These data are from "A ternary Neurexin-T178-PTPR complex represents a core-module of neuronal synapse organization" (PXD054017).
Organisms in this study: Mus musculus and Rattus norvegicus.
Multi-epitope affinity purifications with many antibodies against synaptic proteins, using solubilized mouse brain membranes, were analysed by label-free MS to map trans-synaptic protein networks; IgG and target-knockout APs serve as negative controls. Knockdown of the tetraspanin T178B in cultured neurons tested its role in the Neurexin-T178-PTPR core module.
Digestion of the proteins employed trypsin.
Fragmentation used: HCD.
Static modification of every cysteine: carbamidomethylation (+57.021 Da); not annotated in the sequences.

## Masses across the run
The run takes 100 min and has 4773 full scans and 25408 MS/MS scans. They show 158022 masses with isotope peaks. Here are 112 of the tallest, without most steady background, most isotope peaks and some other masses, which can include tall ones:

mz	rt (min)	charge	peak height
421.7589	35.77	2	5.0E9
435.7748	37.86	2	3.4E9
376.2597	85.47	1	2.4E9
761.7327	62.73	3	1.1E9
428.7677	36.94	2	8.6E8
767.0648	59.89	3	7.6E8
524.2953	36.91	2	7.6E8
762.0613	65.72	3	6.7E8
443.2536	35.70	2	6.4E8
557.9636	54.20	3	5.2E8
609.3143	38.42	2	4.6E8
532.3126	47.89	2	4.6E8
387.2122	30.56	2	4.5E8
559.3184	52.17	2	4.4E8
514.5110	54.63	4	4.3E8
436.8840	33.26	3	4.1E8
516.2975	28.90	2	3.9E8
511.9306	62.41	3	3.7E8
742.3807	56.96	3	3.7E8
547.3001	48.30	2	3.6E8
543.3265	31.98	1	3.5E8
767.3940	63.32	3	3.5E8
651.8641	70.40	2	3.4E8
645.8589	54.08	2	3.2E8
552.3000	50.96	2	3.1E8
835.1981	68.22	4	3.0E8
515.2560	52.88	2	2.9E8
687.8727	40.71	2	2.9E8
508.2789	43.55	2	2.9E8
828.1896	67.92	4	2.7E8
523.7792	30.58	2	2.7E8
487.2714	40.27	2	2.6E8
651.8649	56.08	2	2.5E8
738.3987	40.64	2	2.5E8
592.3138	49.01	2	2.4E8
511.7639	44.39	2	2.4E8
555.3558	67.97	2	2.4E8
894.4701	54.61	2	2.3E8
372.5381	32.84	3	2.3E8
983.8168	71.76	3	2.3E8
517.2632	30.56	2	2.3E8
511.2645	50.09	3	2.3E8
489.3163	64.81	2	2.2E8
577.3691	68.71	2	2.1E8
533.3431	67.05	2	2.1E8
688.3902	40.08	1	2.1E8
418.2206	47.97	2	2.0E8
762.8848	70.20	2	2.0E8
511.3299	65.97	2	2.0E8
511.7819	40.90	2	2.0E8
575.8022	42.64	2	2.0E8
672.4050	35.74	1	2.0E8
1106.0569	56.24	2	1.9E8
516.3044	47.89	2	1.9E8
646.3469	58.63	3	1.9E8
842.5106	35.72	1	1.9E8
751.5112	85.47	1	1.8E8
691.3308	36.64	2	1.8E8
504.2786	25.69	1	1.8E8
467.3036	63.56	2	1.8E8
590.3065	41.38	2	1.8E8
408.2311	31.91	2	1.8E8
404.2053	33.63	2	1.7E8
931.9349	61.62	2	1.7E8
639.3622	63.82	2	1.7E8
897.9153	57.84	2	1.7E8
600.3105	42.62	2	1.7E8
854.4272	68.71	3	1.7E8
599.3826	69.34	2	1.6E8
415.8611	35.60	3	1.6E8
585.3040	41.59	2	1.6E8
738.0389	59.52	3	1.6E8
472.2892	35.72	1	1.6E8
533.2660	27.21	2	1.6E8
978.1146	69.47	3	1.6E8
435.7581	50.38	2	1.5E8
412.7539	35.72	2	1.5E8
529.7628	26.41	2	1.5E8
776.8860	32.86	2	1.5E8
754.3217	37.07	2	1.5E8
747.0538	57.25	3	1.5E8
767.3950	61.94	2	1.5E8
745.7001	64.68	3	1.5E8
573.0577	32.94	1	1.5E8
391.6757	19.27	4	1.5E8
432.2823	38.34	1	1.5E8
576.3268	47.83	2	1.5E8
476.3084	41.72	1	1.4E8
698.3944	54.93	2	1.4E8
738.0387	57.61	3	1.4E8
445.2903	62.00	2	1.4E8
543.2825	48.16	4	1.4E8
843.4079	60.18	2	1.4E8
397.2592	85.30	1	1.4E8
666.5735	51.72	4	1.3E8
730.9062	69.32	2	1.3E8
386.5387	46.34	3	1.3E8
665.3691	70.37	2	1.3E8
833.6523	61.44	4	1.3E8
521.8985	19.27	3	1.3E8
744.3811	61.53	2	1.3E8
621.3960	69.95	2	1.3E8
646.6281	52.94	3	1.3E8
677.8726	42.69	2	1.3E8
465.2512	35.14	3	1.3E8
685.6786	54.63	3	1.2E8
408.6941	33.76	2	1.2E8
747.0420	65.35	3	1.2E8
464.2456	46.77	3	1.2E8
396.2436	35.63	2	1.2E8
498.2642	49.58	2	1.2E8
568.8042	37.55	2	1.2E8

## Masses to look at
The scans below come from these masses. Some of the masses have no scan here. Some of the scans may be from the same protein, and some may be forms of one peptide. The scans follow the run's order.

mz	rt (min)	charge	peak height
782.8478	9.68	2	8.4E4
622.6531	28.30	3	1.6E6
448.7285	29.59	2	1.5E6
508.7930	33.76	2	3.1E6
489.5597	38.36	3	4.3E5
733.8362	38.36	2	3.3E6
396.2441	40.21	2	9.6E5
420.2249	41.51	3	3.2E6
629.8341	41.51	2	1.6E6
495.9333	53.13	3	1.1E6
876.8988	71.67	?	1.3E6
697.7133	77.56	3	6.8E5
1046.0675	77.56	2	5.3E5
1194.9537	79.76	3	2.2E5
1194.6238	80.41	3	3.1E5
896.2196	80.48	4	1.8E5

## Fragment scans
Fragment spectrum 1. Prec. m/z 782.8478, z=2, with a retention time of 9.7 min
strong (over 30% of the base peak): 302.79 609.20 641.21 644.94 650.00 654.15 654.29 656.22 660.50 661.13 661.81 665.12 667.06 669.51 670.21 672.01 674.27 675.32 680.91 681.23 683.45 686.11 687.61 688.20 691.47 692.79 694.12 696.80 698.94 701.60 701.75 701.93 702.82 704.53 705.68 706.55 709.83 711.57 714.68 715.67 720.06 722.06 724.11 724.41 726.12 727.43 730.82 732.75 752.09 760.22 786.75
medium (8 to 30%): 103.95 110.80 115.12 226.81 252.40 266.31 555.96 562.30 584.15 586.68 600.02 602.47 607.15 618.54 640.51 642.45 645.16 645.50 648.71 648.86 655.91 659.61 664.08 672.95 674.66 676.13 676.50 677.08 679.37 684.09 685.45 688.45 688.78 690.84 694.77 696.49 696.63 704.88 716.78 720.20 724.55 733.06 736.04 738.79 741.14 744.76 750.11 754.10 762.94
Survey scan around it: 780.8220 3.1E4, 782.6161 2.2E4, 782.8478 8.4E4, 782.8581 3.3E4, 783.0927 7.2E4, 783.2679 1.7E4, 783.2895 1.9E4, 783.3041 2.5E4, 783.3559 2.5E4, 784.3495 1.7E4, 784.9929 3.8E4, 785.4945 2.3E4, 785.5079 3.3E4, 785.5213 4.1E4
Sequence: unidentified

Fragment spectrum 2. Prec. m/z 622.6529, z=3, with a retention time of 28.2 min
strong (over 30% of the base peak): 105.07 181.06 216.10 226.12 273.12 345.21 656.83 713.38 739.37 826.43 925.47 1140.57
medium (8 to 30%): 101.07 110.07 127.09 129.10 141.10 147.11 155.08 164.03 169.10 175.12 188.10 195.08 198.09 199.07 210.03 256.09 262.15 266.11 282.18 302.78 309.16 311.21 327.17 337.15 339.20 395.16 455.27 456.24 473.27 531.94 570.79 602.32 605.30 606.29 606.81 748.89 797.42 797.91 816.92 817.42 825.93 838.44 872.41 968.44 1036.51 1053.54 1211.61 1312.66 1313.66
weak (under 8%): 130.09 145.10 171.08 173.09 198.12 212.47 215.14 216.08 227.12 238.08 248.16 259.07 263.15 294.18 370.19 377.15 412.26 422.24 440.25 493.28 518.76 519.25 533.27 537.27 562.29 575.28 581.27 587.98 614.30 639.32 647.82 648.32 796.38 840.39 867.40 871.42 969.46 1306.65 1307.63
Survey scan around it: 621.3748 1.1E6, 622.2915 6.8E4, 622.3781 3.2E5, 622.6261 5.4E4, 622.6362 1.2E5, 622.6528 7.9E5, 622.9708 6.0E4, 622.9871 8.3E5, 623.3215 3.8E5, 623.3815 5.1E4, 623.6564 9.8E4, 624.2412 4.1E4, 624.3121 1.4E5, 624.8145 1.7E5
Sequence: SQGPALTASQSVHEQPTK
Confidence in the match: 99%
Runners-up: n/a
Ions assigned: 101.07 (immonium Q) | 110.07 (immonium H) | 127.09 (internal GP-28) | 129.10 (y1-18) | 130.09 (y1-17) | 141.10 (internal PA-28) | 145.10 (internal TA-28) | 147.11 (y1) | 155.08 (internal GP) | 169.10 (internal PA) | 173.09 (internal TA) | 188.10 (a2) | 198.09 (b2-18) | 198.12 (internal QP-28) | 199.07 (b2-17) | 215.14 (internal LT) | 216.10 (b2) | 226.12 (internal QP) | 227.12 (internal QP iso1) | 248.16 (y2) | 256.09 (b3-17) | 273.12 (b3) | 282.18 (internal PAL) | 309.16 (internal QPT-18) | 327.17 (internal QPT) | 339.20 (internal GPAL) | 345.21 (y3) | 370.19 (y6^2) | 455.27 (y4-18) | 456.24 (y4-17) | 473.27 (y4) | 518.76 (y9-17^2) | 531.94 (y15^3) | 537.27 (b6-17) | 570.79 (y10^2) | 602.32 (y5) | 647.82 (y12-18^2) | 648.32 (y12-17^2) | 656.83 (y12^2) | 713.38 (y13^2) | 739.37 (y6) | 748.89 (y14^2) | 796.38 (b9-17) | 797.42 (y15^2) | 797.91 (y15^2 iso1) | 816.92 (y16-18^2) | 817.42 (y16-17^2) | 825.93 (y16^2) | 826.43 (y16^2 iso1) | 838.44 (y7) | 925.47 (y8) | 1036.51 (y9-17) | 1053.54 (y9) | 1140.57 (y10) | 1211.61 (y11) | 1312.66 (y12) | 1313.66 (y12 iso1)

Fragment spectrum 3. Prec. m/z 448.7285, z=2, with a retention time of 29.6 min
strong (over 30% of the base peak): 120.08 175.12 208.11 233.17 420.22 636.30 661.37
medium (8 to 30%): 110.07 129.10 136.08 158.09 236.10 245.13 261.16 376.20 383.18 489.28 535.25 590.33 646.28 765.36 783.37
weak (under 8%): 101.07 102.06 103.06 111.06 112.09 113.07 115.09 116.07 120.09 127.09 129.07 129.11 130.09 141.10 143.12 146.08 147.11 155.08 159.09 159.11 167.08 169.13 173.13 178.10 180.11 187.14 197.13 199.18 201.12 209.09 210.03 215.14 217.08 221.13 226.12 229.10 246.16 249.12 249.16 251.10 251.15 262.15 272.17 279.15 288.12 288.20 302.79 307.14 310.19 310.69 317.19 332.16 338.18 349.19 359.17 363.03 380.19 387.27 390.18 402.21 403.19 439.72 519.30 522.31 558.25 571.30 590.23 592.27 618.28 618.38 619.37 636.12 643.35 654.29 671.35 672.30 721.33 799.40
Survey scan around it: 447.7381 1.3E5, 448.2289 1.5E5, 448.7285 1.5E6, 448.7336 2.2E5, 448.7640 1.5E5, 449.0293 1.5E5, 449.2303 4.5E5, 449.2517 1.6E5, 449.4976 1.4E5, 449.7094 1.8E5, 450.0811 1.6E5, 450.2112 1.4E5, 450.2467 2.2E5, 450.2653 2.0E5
Sequence: IFTDASSR
Confidence in the match: 50%
Runners-up: LFTDASSR (50%)
The I/L forms fit the peaks equally well.
Ions assigned (top candidate): 112.09 (immonium R-17) | 120.08 (immonium F) | 129.11 (immonium R) | 158.09 (y1-17) | 175.12 (y1) | 217.08 (internal TD) | 221.13 (internal FT-28) | 233.17 (a2) | 245.13 (y2-17) | 249.12 (internal FT) | 261.16 (b2) | 262.15 (y2) | 288.12 (internal TDA) | 332.16 (y3-17) | 349.19 (y3) | 383.18 (y7-18^2) | 402.21 (y4-18) | 403.19 (y4-17) | 420.22 (y4) | 439.72 (precursor-18^2) | 535.25 (y5) | 618.28 (y6-18) | 636.30 (y6) | 765.36 (y7-18) | 783.37 (y7)

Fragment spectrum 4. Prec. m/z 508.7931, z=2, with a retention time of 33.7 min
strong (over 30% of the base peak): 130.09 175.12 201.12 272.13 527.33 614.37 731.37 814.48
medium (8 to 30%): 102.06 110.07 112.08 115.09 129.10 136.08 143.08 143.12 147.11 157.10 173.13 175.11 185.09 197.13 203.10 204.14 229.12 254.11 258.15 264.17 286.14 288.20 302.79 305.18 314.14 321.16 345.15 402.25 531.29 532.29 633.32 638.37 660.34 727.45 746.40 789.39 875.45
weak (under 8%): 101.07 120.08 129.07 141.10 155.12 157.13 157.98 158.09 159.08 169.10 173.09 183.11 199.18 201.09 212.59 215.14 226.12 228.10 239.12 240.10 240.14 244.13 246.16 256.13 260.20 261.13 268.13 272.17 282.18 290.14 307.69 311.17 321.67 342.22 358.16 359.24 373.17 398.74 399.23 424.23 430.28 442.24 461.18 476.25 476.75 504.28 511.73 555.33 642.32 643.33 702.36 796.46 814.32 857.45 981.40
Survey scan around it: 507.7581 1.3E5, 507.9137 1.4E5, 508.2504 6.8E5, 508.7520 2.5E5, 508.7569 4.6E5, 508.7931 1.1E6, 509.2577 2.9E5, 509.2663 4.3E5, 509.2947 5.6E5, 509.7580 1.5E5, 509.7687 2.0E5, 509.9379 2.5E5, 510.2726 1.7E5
Sequence: TTSISPALAR
Confidence in the match: 99%
Runners-up: n/a
Ions assigned: 158.09 (y1-17) | 175.11 (a2) | 175.12 (y1) | 185.09 (b2-18) | 203.10 (b2) | 246.16 (y2) | 256.13 (internal SPA) | 264.17 (y5^2) | 272.13 (b3-18) | 282.18 (internal PAL) | 290.14 (b3) | 307.69 (y6^2) | 342.22 (y3-17) | 359.24 (y3) | 398.74 (y8-18^2) | 399.23 (y8-17^2) | 430.28 (y4) | 527.33 (y5) | 614.37 (y6) | 727.45 (y7) | 796.46 (y8-18) | 814.48 (y8)

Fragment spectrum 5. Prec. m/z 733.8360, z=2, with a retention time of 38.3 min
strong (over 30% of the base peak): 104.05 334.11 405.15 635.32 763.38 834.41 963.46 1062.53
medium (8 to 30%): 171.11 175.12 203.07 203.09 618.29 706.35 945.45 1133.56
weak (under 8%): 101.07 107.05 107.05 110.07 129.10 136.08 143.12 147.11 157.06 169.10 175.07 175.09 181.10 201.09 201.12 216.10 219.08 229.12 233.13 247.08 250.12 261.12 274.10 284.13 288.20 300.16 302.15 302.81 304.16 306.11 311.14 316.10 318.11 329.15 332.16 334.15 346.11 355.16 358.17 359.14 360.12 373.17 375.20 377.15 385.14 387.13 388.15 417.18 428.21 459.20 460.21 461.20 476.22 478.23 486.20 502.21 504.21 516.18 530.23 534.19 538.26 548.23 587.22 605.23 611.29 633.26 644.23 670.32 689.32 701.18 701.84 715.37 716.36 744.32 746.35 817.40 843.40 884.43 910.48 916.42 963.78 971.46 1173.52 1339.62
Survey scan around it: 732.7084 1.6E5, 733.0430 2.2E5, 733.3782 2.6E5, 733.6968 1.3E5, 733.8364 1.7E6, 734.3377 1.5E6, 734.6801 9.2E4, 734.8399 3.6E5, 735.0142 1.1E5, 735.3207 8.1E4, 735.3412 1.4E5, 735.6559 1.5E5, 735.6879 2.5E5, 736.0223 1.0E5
Sequence: SDMAVEAGAPYAER
Confidence in the match: 99%
Runners-up: n/a
Ions assigned: 104.05 (immonium M) | 136.08 (immonium Y) | 143.12 (internal AV-28) | 169.10 (internal AP) | 171.11 (internal AV) | 175.07 (a2) | 175.09 (internal MA-28) | 175.12 (y1) | 201.09 (internal EA) | 201.12 (internal VE-28) | 203.07 (b2) | 203.09 (internal MA) | 219.08 (internal DM-28) | 229.12 (internal VE) | 233.13 (internal PY-28) | 247.08 (internal DM) | 261.12 (internal PY) | 300.16 (internal AVE) | 302.15 (internal MAV) | 304.16 (y2) | 306.11 (a3) | 316.10 (b3-18) | 318.11 (internal DMA) | 329.15 (internal EAGA) | 332.16 (internal APY) | 334.11 (b3) | 358.17 (y3-17) | 375.20 (y3) | 377.15 (a4) | 387.13 (b4-18) | 405.15 (b4) | 417.18 (internal DMAV) | 461.20 (internal PYAE) | 476.22 (a5) | 486.20 (b5-18) | 504.21 (b5) | 618.29 (y5-17) | 633.26 (b6) | 635.32 (y5) | 689.32 (y6-17) | 706.35 (y6) | 746.35 (y7-17) | 763.38 (y7) | 834.41 (y8) | 945.45 (y9-18) | 963.46 (y9) | 1062.53 (y10) | 1133.56 (y11)

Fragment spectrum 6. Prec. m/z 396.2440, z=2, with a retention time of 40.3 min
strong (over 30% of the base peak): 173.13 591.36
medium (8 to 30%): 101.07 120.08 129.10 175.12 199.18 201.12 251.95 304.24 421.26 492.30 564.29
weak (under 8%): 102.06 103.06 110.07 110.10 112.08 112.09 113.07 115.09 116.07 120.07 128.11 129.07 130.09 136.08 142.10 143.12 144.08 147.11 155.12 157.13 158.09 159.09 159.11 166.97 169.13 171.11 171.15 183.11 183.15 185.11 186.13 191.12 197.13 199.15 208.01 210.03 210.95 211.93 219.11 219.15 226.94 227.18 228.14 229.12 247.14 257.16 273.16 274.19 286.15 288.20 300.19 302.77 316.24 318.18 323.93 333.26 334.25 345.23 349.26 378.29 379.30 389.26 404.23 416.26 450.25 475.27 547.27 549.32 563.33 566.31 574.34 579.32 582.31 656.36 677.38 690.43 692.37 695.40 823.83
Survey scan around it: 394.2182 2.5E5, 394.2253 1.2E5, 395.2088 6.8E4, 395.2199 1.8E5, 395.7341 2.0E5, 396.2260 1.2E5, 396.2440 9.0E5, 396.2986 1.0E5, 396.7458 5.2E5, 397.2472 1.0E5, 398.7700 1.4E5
Sequence: TVVAFVR
Confidence in the match: 99%
Runners-up: n/a
Ions assigned: 112.09 (immonium R-17) | 120.08 (immonium F) | 143.12 (internal VA-28) | 158.09 (y1-17) | 171.11 (internal VA) | 171.15 (internal VV-28) | 173.13 (a2) | 175.12 (y1) | 183.11 (b2-18) | 191.12 (internal AF-28) | 199.15 (internal VV) | 201.12 (b2) | 219.11 (internal AF) | 219.15 (internal FV-28) | 247.14 (internal FV) | 257.16 (y2-17) | 274.19 (y2) | 300.19 (b3) | 318.18 (internal VAF) | 404.23 (y3-17) | 421.26 (y3) | 475.27 (y4-17) | 492.30 (y4) | 574.34 (y5-17) | 591.36 (y5) | 690.43 (y6)

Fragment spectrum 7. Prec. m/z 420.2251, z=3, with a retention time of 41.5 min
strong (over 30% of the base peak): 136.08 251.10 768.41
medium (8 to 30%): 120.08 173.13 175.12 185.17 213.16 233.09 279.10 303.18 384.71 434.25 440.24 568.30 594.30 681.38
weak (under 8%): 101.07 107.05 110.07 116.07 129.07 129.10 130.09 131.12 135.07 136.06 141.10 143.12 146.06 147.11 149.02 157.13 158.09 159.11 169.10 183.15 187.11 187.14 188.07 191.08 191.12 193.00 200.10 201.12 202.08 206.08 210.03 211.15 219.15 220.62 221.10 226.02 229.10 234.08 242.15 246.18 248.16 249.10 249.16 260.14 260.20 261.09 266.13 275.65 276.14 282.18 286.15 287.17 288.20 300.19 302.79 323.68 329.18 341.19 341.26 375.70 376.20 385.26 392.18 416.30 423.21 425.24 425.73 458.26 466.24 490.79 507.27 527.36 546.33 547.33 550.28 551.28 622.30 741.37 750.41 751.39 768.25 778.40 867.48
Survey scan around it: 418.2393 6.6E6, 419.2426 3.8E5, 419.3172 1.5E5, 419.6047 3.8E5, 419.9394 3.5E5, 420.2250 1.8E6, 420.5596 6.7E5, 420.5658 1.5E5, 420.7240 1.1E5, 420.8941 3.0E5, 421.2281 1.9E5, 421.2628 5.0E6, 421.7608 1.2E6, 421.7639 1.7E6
Sequence: DYLVSLQHQR
Confidence in the match: 99%
Runners-up: n/a
Ions assigned: 101.07 (immonium Q) | 110.07 (immonium H) | 136.08 (immonium Y) | 158.09 (y1-17) | 159.11 (internal VS-28) | 169.10 (internal VS-18) | 173.13 (internal SL-28) | 175.12 (y1) | 185.17 (internal LV-28) | 187.11 (internal VS) | 201.12 (internal SL) | 213.16 (internal LV) | 220.62 (y3^2) | 242.15 (internal LQ) | 251.10 (a2) | 261.09 (b2-18) | 266.13 (internal QH) | 276.14 (y4-17^2) | 279.10 (b2) | 282.18 (internal LVS-18) | 286.15 (y2-17) | 300.19 (internal LVS) | 303.18 (y2) | 329.18 (internal SLQ) | 341.19 (y5^2) | 375.70 (y6-18^2) | 376.20 (y6-17^2) | 384.71 (y6^2) | 392.18 (b3) | 423.21 (y3-17) | 425.24 (y7-18^2) | 425.73 (y7-17^2) | 434.25 (y7^2) | 440.24 (y3) | 466.24 (internal SLQH) | 490.79 (y8^2) | 507.27 (internal LQHQ) | 550.28 (y4-18) | 551.28 (y4-17) | 568.30 (y4) | 681.38 (y5) | 750.41 (y6-18) | 751.39 (y6-17) | 768.41 (y6) | 867.48 (y7)

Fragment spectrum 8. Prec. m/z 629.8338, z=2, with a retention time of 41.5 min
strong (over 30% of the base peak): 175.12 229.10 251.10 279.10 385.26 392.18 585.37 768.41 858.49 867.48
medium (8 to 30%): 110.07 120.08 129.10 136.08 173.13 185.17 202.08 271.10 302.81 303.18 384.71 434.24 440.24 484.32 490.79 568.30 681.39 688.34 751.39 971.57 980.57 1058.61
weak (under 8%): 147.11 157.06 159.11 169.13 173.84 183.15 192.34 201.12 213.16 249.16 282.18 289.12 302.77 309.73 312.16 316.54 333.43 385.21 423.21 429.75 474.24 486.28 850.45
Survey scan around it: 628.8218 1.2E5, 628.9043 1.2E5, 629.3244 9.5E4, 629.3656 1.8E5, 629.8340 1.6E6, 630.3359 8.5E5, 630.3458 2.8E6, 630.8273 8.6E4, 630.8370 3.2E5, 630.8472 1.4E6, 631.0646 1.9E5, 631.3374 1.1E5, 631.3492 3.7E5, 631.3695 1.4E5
Same neutral mass as scan 7, at another charge and at about the same time. Shared peaks include scan 7's y3, y4, y5, y6, y6^2, y7, y7^2 and y8^2.
Sequence: DYLVSLQHQR
Confidence in the match: 99%
Runners-up: n/a
Ions assigned: 110.07 (immonium H) | 136.08 (immonium Y) | 173.13 (internal SL-28) | 175.12 (y1) | 185.17 (internal LV-28) | 201.12 (internal SL) | 213.16 (internal LV) | 251.10 (a2) | 279.10 (b2) | 303.18 (y2) | 384.71 (y6^2) | 392.18 (b3) | 423.21 (y3-17) | 434.24 (y7^2) | 440.24 (y3) | 490.79 (y8^2) | 568.30 (y4) | 681.39 (y5) | 751.39 (y6-17) | 768.41 (y6) | 867.48 (y7) | 980.57 (y8)

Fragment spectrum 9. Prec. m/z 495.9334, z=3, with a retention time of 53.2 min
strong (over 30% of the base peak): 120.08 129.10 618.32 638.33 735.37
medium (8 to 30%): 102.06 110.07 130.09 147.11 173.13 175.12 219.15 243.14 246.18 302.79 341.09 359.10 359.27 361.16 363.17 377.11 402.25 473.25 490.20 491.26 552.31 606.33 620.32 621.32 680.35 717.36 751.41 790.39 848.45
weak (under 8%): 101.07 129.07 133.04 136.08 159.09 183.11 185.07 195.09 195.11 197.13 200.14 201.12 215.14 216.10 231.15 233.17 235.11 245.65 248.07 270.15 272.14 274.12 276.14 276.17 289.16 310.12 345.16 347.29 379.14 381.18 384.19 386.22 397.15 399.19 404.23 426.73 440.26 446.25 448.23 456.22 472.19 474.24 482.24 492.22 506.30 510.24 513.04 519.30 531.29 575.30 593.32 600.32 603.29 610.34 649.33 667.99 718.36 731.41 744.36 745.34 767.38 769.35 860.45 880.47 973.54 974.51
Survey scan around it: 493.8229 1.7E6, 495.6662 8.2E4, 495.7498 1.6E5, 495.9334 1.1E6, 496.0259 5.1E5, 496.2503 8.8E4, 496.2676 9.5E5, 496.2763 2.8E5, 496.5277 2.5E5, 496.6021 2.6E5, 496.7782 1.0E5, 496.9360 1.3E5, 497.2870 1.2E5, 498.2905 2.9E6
Sequence: KFQSFIESCLVK
Confidence in the match: 99%
Runners-up: n/a
Ions assigned: 101.07 (immonium Q) | 102.06 (immonium E) | 120.08 (immonium F) | 129.10 (y1-18) | 130.09 (y1-17) | 133.04 (immonium C(cam)) | 147.11 (y1) | 246.18 (y2) | 276.17 (b2) | 345.16 (internal FQS-18) | 359.10 (internal ESC-18) | 359.27 (y3) | 361.16 (internal SCL) | 363.17 (internal FQS) | 377.11 (internal ESC) | 386.22 (b3-18) | 404.23 (b3) | 473.25 (b4-18) | 474.24 (b4-17) | 490.20 (internal IESC) | 491.26 (b4) | 510.24 (internal FQSF) | 519.30 (y4) | 606.33 (y5) | 610.34 (a5) | 620.32 (b5-18) | 638.33 (b5) | 717.36 (y6-18) | 718.36 (y6-17) | 735.37 (y6) | 751.41 (b6) | 848.45 (y7) | 880.47 (b7)

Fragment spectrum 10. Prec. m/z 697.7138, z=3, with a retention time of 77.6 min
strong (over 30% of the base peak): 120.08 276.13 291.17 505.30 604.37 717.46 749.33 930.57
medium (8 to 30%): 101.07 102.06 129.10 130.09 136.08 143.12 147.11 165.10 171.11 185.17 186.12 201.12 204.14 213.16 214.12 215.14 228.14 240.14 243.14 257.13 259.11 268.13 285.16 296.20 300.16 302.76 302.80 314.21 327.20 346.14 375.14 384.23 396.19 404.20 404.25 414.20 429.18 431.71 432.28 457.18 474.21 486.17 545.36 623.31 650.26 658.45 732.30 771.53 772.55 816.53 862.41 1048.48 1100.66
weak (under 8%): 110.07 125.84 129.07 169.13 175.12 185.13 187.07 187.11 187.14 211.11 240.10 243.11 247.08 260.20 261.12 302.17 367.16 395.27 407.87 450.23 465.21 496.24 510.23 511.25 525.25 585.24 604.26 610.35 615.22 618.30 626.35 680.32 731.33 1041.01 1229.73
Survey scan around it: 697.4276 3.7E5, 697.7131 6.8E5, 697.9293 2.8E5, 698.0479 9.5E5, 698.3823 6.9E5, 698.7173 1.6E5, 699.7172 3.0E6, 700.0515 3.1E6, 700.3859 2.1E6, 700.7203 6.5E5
Sequence: FQQMDVLEGLNVLVTISGK
Confidence in the match: 99%
Runners-up: n/a
Ions assigned: 101.07 (immonium Q) | 102.06 (immonium E) | 120.08 (immonium F) | 129.10 (y1-18) | 130.09 (y1-17) | 143.12 (internal GL-28) | 147.11 (y1) | 171.11 (internal GL) | 185.17 (internal VL-28) | 186.12 (y2-18) | 187.07 (internal EG) | 187.11 (y2-17) | 187.14 (internal TI-28) | 201.12 (internal VT) | 204.14 (y2) | 213.16 (internal VL) | 214.12 (internal NV) | 215.14 (internal TI) | 228.14 (internal LN) | 243.14 (internal LE) | 247.08 (internal MD) | 257.13 (internal QQ) | 259.11 (b2-17) | 276.13 (b2) | 285.16 (internal GLN) | 291.17 (y3) | 296.20 (internal LVT-18) | 300.16 (internal LEG) | 302.17 (internal TIS) | 314.21 (internal LVT) | 327.20 (internal LNV) | 346.14 (internal MDV) | 375.14 (internal QMD) | 384.23 (internal GLNV) | 404.20 (b3) | 404.25 (y4) | 414.20 (internal EGLN) | 474.21 (internal QMDV) | 505.30 (y5) | 604.37 (y6) | 650.26 (b5) | 717.46 (y7) | 731.33 (b6-18) | 732.30 (b6-17) | 749.33 (b6) | 816.53 (y8) | 862.41 (b7) | 930.57 (y9) | 1048.48 (b9) | 1100.66 (y11) | 1229.73 (y12)

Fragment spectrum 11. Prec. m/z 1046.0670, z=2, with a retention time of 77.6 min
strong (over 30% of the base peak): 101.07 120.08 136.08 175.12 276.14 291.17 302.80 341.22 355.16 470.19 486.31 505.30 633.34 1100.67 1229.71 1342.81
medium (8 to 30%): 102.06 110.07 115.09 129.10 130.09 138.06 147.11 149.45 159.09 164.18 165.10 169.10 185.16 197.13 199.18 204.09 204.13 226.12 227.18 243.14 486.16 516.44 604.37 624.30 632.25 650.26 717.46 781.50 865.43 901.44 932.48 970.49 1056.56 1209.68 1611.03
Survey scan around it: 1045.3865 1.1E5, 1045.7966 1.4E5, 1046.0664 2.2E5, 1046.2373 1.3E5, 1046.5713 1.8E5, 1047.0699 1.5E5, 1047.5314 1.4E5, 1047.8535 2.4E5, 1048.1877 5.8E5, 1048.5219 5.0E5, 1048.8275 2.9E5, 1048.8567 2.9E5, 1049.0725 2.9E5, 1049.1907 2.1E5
The same neutral mass as scan 10, in a different charge state and at about the same time. Shared peaks include scan 10's y1, y2, y3, y5, y6, y7, y11 and y12.
Sequence: FQQMDVLEGLNVLVTISGK
Confidence in the match: 99%
Runners-up: n/a
Ions assigned: 101.07 (immonium Q) | 102.06 (immonium E) | 120.08 (immonium F) | 129.10 (y1-18) | 130.09 (y1-17) | 147.11 (y1) | 204.13 (y2) | 276.14 (b2) | 291.17 (y3) | 505.30 (y5) | 604.37 (y6) | 632.25 (b5-18) | 650.26 (b5) | 717.46 (y7) | 1100.67 (y11) | 1229.71 (y12) | 1342.81 (y13)

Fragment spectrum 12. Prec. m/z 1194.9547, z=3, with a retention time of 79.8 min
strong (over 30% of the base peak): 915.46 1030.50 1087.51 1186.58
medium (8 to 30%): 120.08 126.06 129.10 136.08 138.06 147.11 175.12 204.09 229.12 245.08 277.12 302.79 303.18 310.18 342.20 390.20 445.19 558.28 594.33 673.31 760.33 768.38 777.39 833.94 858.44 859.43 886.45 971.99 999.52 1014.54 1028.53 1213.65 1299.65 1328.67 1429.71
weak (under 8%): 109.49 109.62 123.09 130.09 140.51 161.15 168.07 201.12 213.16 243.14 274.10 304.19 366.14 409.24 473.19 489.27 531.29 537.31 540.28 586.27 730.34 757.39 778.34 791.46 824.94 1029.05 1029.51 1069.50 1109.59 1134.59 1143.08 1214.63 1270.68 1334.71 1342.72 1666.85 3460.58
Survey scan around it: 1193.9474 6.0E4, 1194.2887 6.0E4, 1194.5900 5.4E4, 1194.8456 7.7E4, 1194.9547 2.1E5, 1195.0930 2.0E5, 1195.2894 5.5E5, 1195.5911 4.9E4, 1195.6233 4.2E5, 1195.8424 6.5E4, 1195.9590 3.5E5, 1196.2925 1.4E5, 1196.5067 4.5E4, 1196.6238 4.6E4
Sequence: SLDEIDLSALRDPAGIFELVELVGN(deam)GTYGQVYK
Confidence in the match: 95%
Runners-up: n/a
Ions assigned: 120.08 (immonium F) | 129.10 (y1-18) | 130.09 (y1-17) | 136.08 (immonium Y) | 147.11 (y1) | 201.12 (b2) | 213.16 (internal LV) | 229.12 (internal LD) | 243.14 (internal EI) | 245.08 (internal DE) | 277.12 (internal FE) | 310.18 (y2) | 342.20 (internal IDL) | 390.20 (internal IFE) | 409.24 (y3) | 445.19 (b4) | 473.19 (internal DEID) | 537.31 (y4) | 540.28 (b5-18) | 558.28 (b5) | 594.33 (y5) | 673.31 (b6) | 757.39 (y6) | 768.38 (b7-18) | 777.39 (b15^2) | 824.94 (b16-18^2) | 833.94 (b16^2) | 858.44 (y7) | 915.46 (y8) | 971.99 (b18^2) | 1028.53 (b19^2) | 1030.50 (y9) | 1069.50 (y10-18) | 1087.51 (y10) | 1186.58 (y11) | 1213.65 (b11) | 1299.65 (y12) | 1328.67 (b12) | 1334.71 (b25^2) | 1666.85 (b16)

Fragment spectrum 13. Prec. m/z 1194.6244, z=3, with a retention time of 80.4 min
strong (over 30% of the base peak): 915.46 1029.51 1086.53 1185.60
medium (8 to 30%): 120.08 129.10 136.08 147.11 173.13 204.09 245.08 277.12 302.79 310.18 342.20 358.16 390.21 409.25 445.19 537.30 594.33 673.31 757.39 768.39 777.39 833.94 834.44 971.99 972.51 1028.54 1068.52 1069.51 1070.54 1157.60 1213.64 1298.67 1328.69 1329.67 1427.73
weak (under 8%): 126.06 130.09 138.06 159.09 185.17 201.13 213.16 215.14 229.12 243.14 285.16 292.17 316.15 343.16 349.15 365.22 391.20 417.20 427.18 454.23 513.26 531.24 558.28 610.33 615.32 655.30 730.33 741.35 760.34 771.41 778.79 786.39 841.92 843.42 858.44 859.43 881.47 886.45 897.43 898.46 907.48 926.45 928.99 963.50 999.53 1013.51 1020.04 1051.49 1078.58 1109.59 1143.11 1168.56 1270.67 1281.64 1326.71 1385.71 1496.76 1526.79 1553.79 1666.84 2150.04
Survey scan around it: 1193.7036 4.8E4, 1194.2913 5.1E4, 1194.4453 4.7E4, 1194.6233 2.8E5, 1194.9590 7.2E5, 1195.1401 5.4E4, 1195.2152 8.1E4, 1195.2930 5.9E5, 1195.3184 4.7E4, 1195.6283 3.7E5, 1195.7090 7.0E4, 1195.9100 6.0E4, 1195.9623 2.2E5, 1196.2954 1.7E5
Relative to scan 12, this peptide measures about 0.99 Da lighter. Shared peaks include that scan's y1, y2, y3, y4, y5, y6, y7 and y8. Moved by the same mass: scan 12's y9 to 1029.51, y10 to 1086.53, y11 to 1185.60, y12 to 1298.67.
Sequence: SLDEIDLSALRDPAGIFELVELVGNGTYGQVYK
Confidence in the match: 99%
Runners-up: n/a
Ions assigned: 120.08 (immonium F) | 129.10 (y1-18) | 130.09 (y1-17) | 136.08 (immonium Y) | 147.11 (y1) | 173.13 (a2) | 185.17 (internal LV-28) | 201.13 (b2) | 213.16 (internal LV) | 215.14 (internal EI-28) | 229.12 (internal LD) | 243.14 (internal EI) | 245.08 (internal DE) | 277.12 (internal FE) | 285.16 (internal GQV) | 292.17 (y2-18) | 310.18 (y2) | 316.15 (b3) | 342.20 (internal IDL) | 349.15 (internal YGQ) | 358.16 (internal LDE) | 390.21 (internal IFE) | 409.25 (y3) | 417.20 (a4) | 427.18 (b4-18) | 445.19 (b4) | 537.30 (y4) | 558.28 (b5) | 594.33 (y5) | 615.32 (internal PAGIFE) | 655.30 (b6-18) | 673.31 (b6) | 757.39 (y6) | 777.39 (b15^2) | 786.39 (b7) | 833.94 (b16^2) | 834.44 (b16^2 iso1) | 858.44 (y7) | 898.46 (b17-18^2) | 915.46 (y8) | 926.45 (b9-18) | 971.99 (b18^2) | 1028.54 (b19^2) | 1029.51 (y9) | 1068.52 (y10-18) | 1069.51 (y10-17) | 1086.53 (y10) | 1168.56 (y11-17) | 1185.60 (y11) | 1213.64 (b11) | 1298.67 (y12) | 1328.69 (b12) | 1427.73 (y13) | 1496.76 (b14) | 1526.79 (y14) | 1553.79 (b15)

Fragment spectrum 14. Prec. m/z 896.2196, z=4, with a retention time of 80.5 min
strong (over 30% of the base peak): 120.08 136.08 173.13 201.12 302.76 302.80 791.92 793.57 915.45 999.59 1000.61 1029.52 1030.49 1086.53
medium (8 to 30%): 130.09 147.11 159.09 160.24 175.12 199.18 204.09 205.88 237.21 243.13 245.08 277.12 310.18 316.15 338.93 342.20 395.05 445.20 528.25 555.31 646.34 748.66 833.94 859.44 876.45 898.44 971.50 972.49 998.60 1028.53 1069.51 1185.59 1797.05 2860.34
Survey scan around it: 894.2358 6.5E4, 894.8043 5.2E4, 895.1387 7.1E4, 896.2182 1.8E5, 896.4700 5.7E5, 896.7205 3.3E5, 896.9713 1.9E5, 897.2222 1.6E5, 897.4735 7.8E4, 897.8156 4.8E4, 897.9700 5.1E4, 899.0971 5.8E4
The same neutral mass as scan 13, at another charge and at about the same time. The peaks in common include that scan's b16^2, b19^2, y1, y2, y8, y9, y10 and y11.
Sequence: SLDEIDLSALRDPAGIFELVELVGNGTYGQVYK
Confidence in the match: 90%
Runners-up: n/a
Ions assigned: 120.08 (immonium F) | 130.09 (y1-17) | 136.08 (immonium Y) | 147.11 (y1) | 173.13 (a2) | 201.12 (b2) | 243.13 (internal EI) | 245.08 (internal DE) | 277.12 (internal FE) | 310.18 (y2) | 316.15 (b3) | 342.20 (internal IDL) | 445.20 (b4) | 833.94 (b16^2) | 876.45 (y16-17^2) | 898.44 (y8-17) | 915.45 (y8) | 1028.53 (b19^2) | 1029.52 (y9) | 1069.51 (y10-17) | 1086.53 (y10) | 1185.59 (y11)

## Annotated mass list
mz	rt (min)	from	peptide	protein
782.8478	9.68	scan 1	unknown	-
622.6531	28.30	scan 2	SQGPALTASQSVHEQPTK	Tnik
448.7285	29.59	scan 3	IFTDASSR (I or L uncertain)	Kcnn1 (or a close relative)
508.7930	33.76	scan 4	TTSISPALAR	Tnik
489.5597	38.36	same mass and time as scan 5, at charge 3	SDMAVEAGAPYAER	Igsf8
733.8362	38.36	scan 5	SDMAVEAGAPYAER	Igsf8
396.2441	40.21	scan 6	TVVAFVR	Slc4a10
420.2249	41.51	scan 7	DYLVSLQHQR	Tnik
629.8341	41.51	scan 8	DYLVSLQHQR	Tnik
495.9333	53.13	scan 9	KFQSFIESCLVK	Tnik
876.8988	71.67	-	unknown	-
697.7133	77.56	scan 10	FQQMDVLEGLNVLVTISGK	Tnik (or a close relative)
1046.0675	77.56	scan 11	FQQMDVLEGLNVLVTISGK	Tnik (or a close relative)
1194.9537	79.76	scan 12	SLDEIDLSALRDPAGIFELVELVGN(deam)GTYGQVYK	Tnik
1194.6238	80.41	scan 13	SLDEIDLSALRDPAGIFELVELVGNGTYGQVYK	Tnik
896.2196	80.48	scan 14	SLDEIDLSALRDPAGIFELVELVGNGTYGQVYK	Tnik

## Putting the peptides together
- Scans 2, 4, 7, 8, 9, 10, 11, 12, 13 and 14: 6 peptides of Traf2 and NCK-interacting protein kinase (Tnik, P83510, Mus musculus). These scans cover residues 9-41, 261-272, 469-478, 571-588, 647-656 and 1051-1069 of its 1323 residues. 1 of the peptides could also come from a close relative.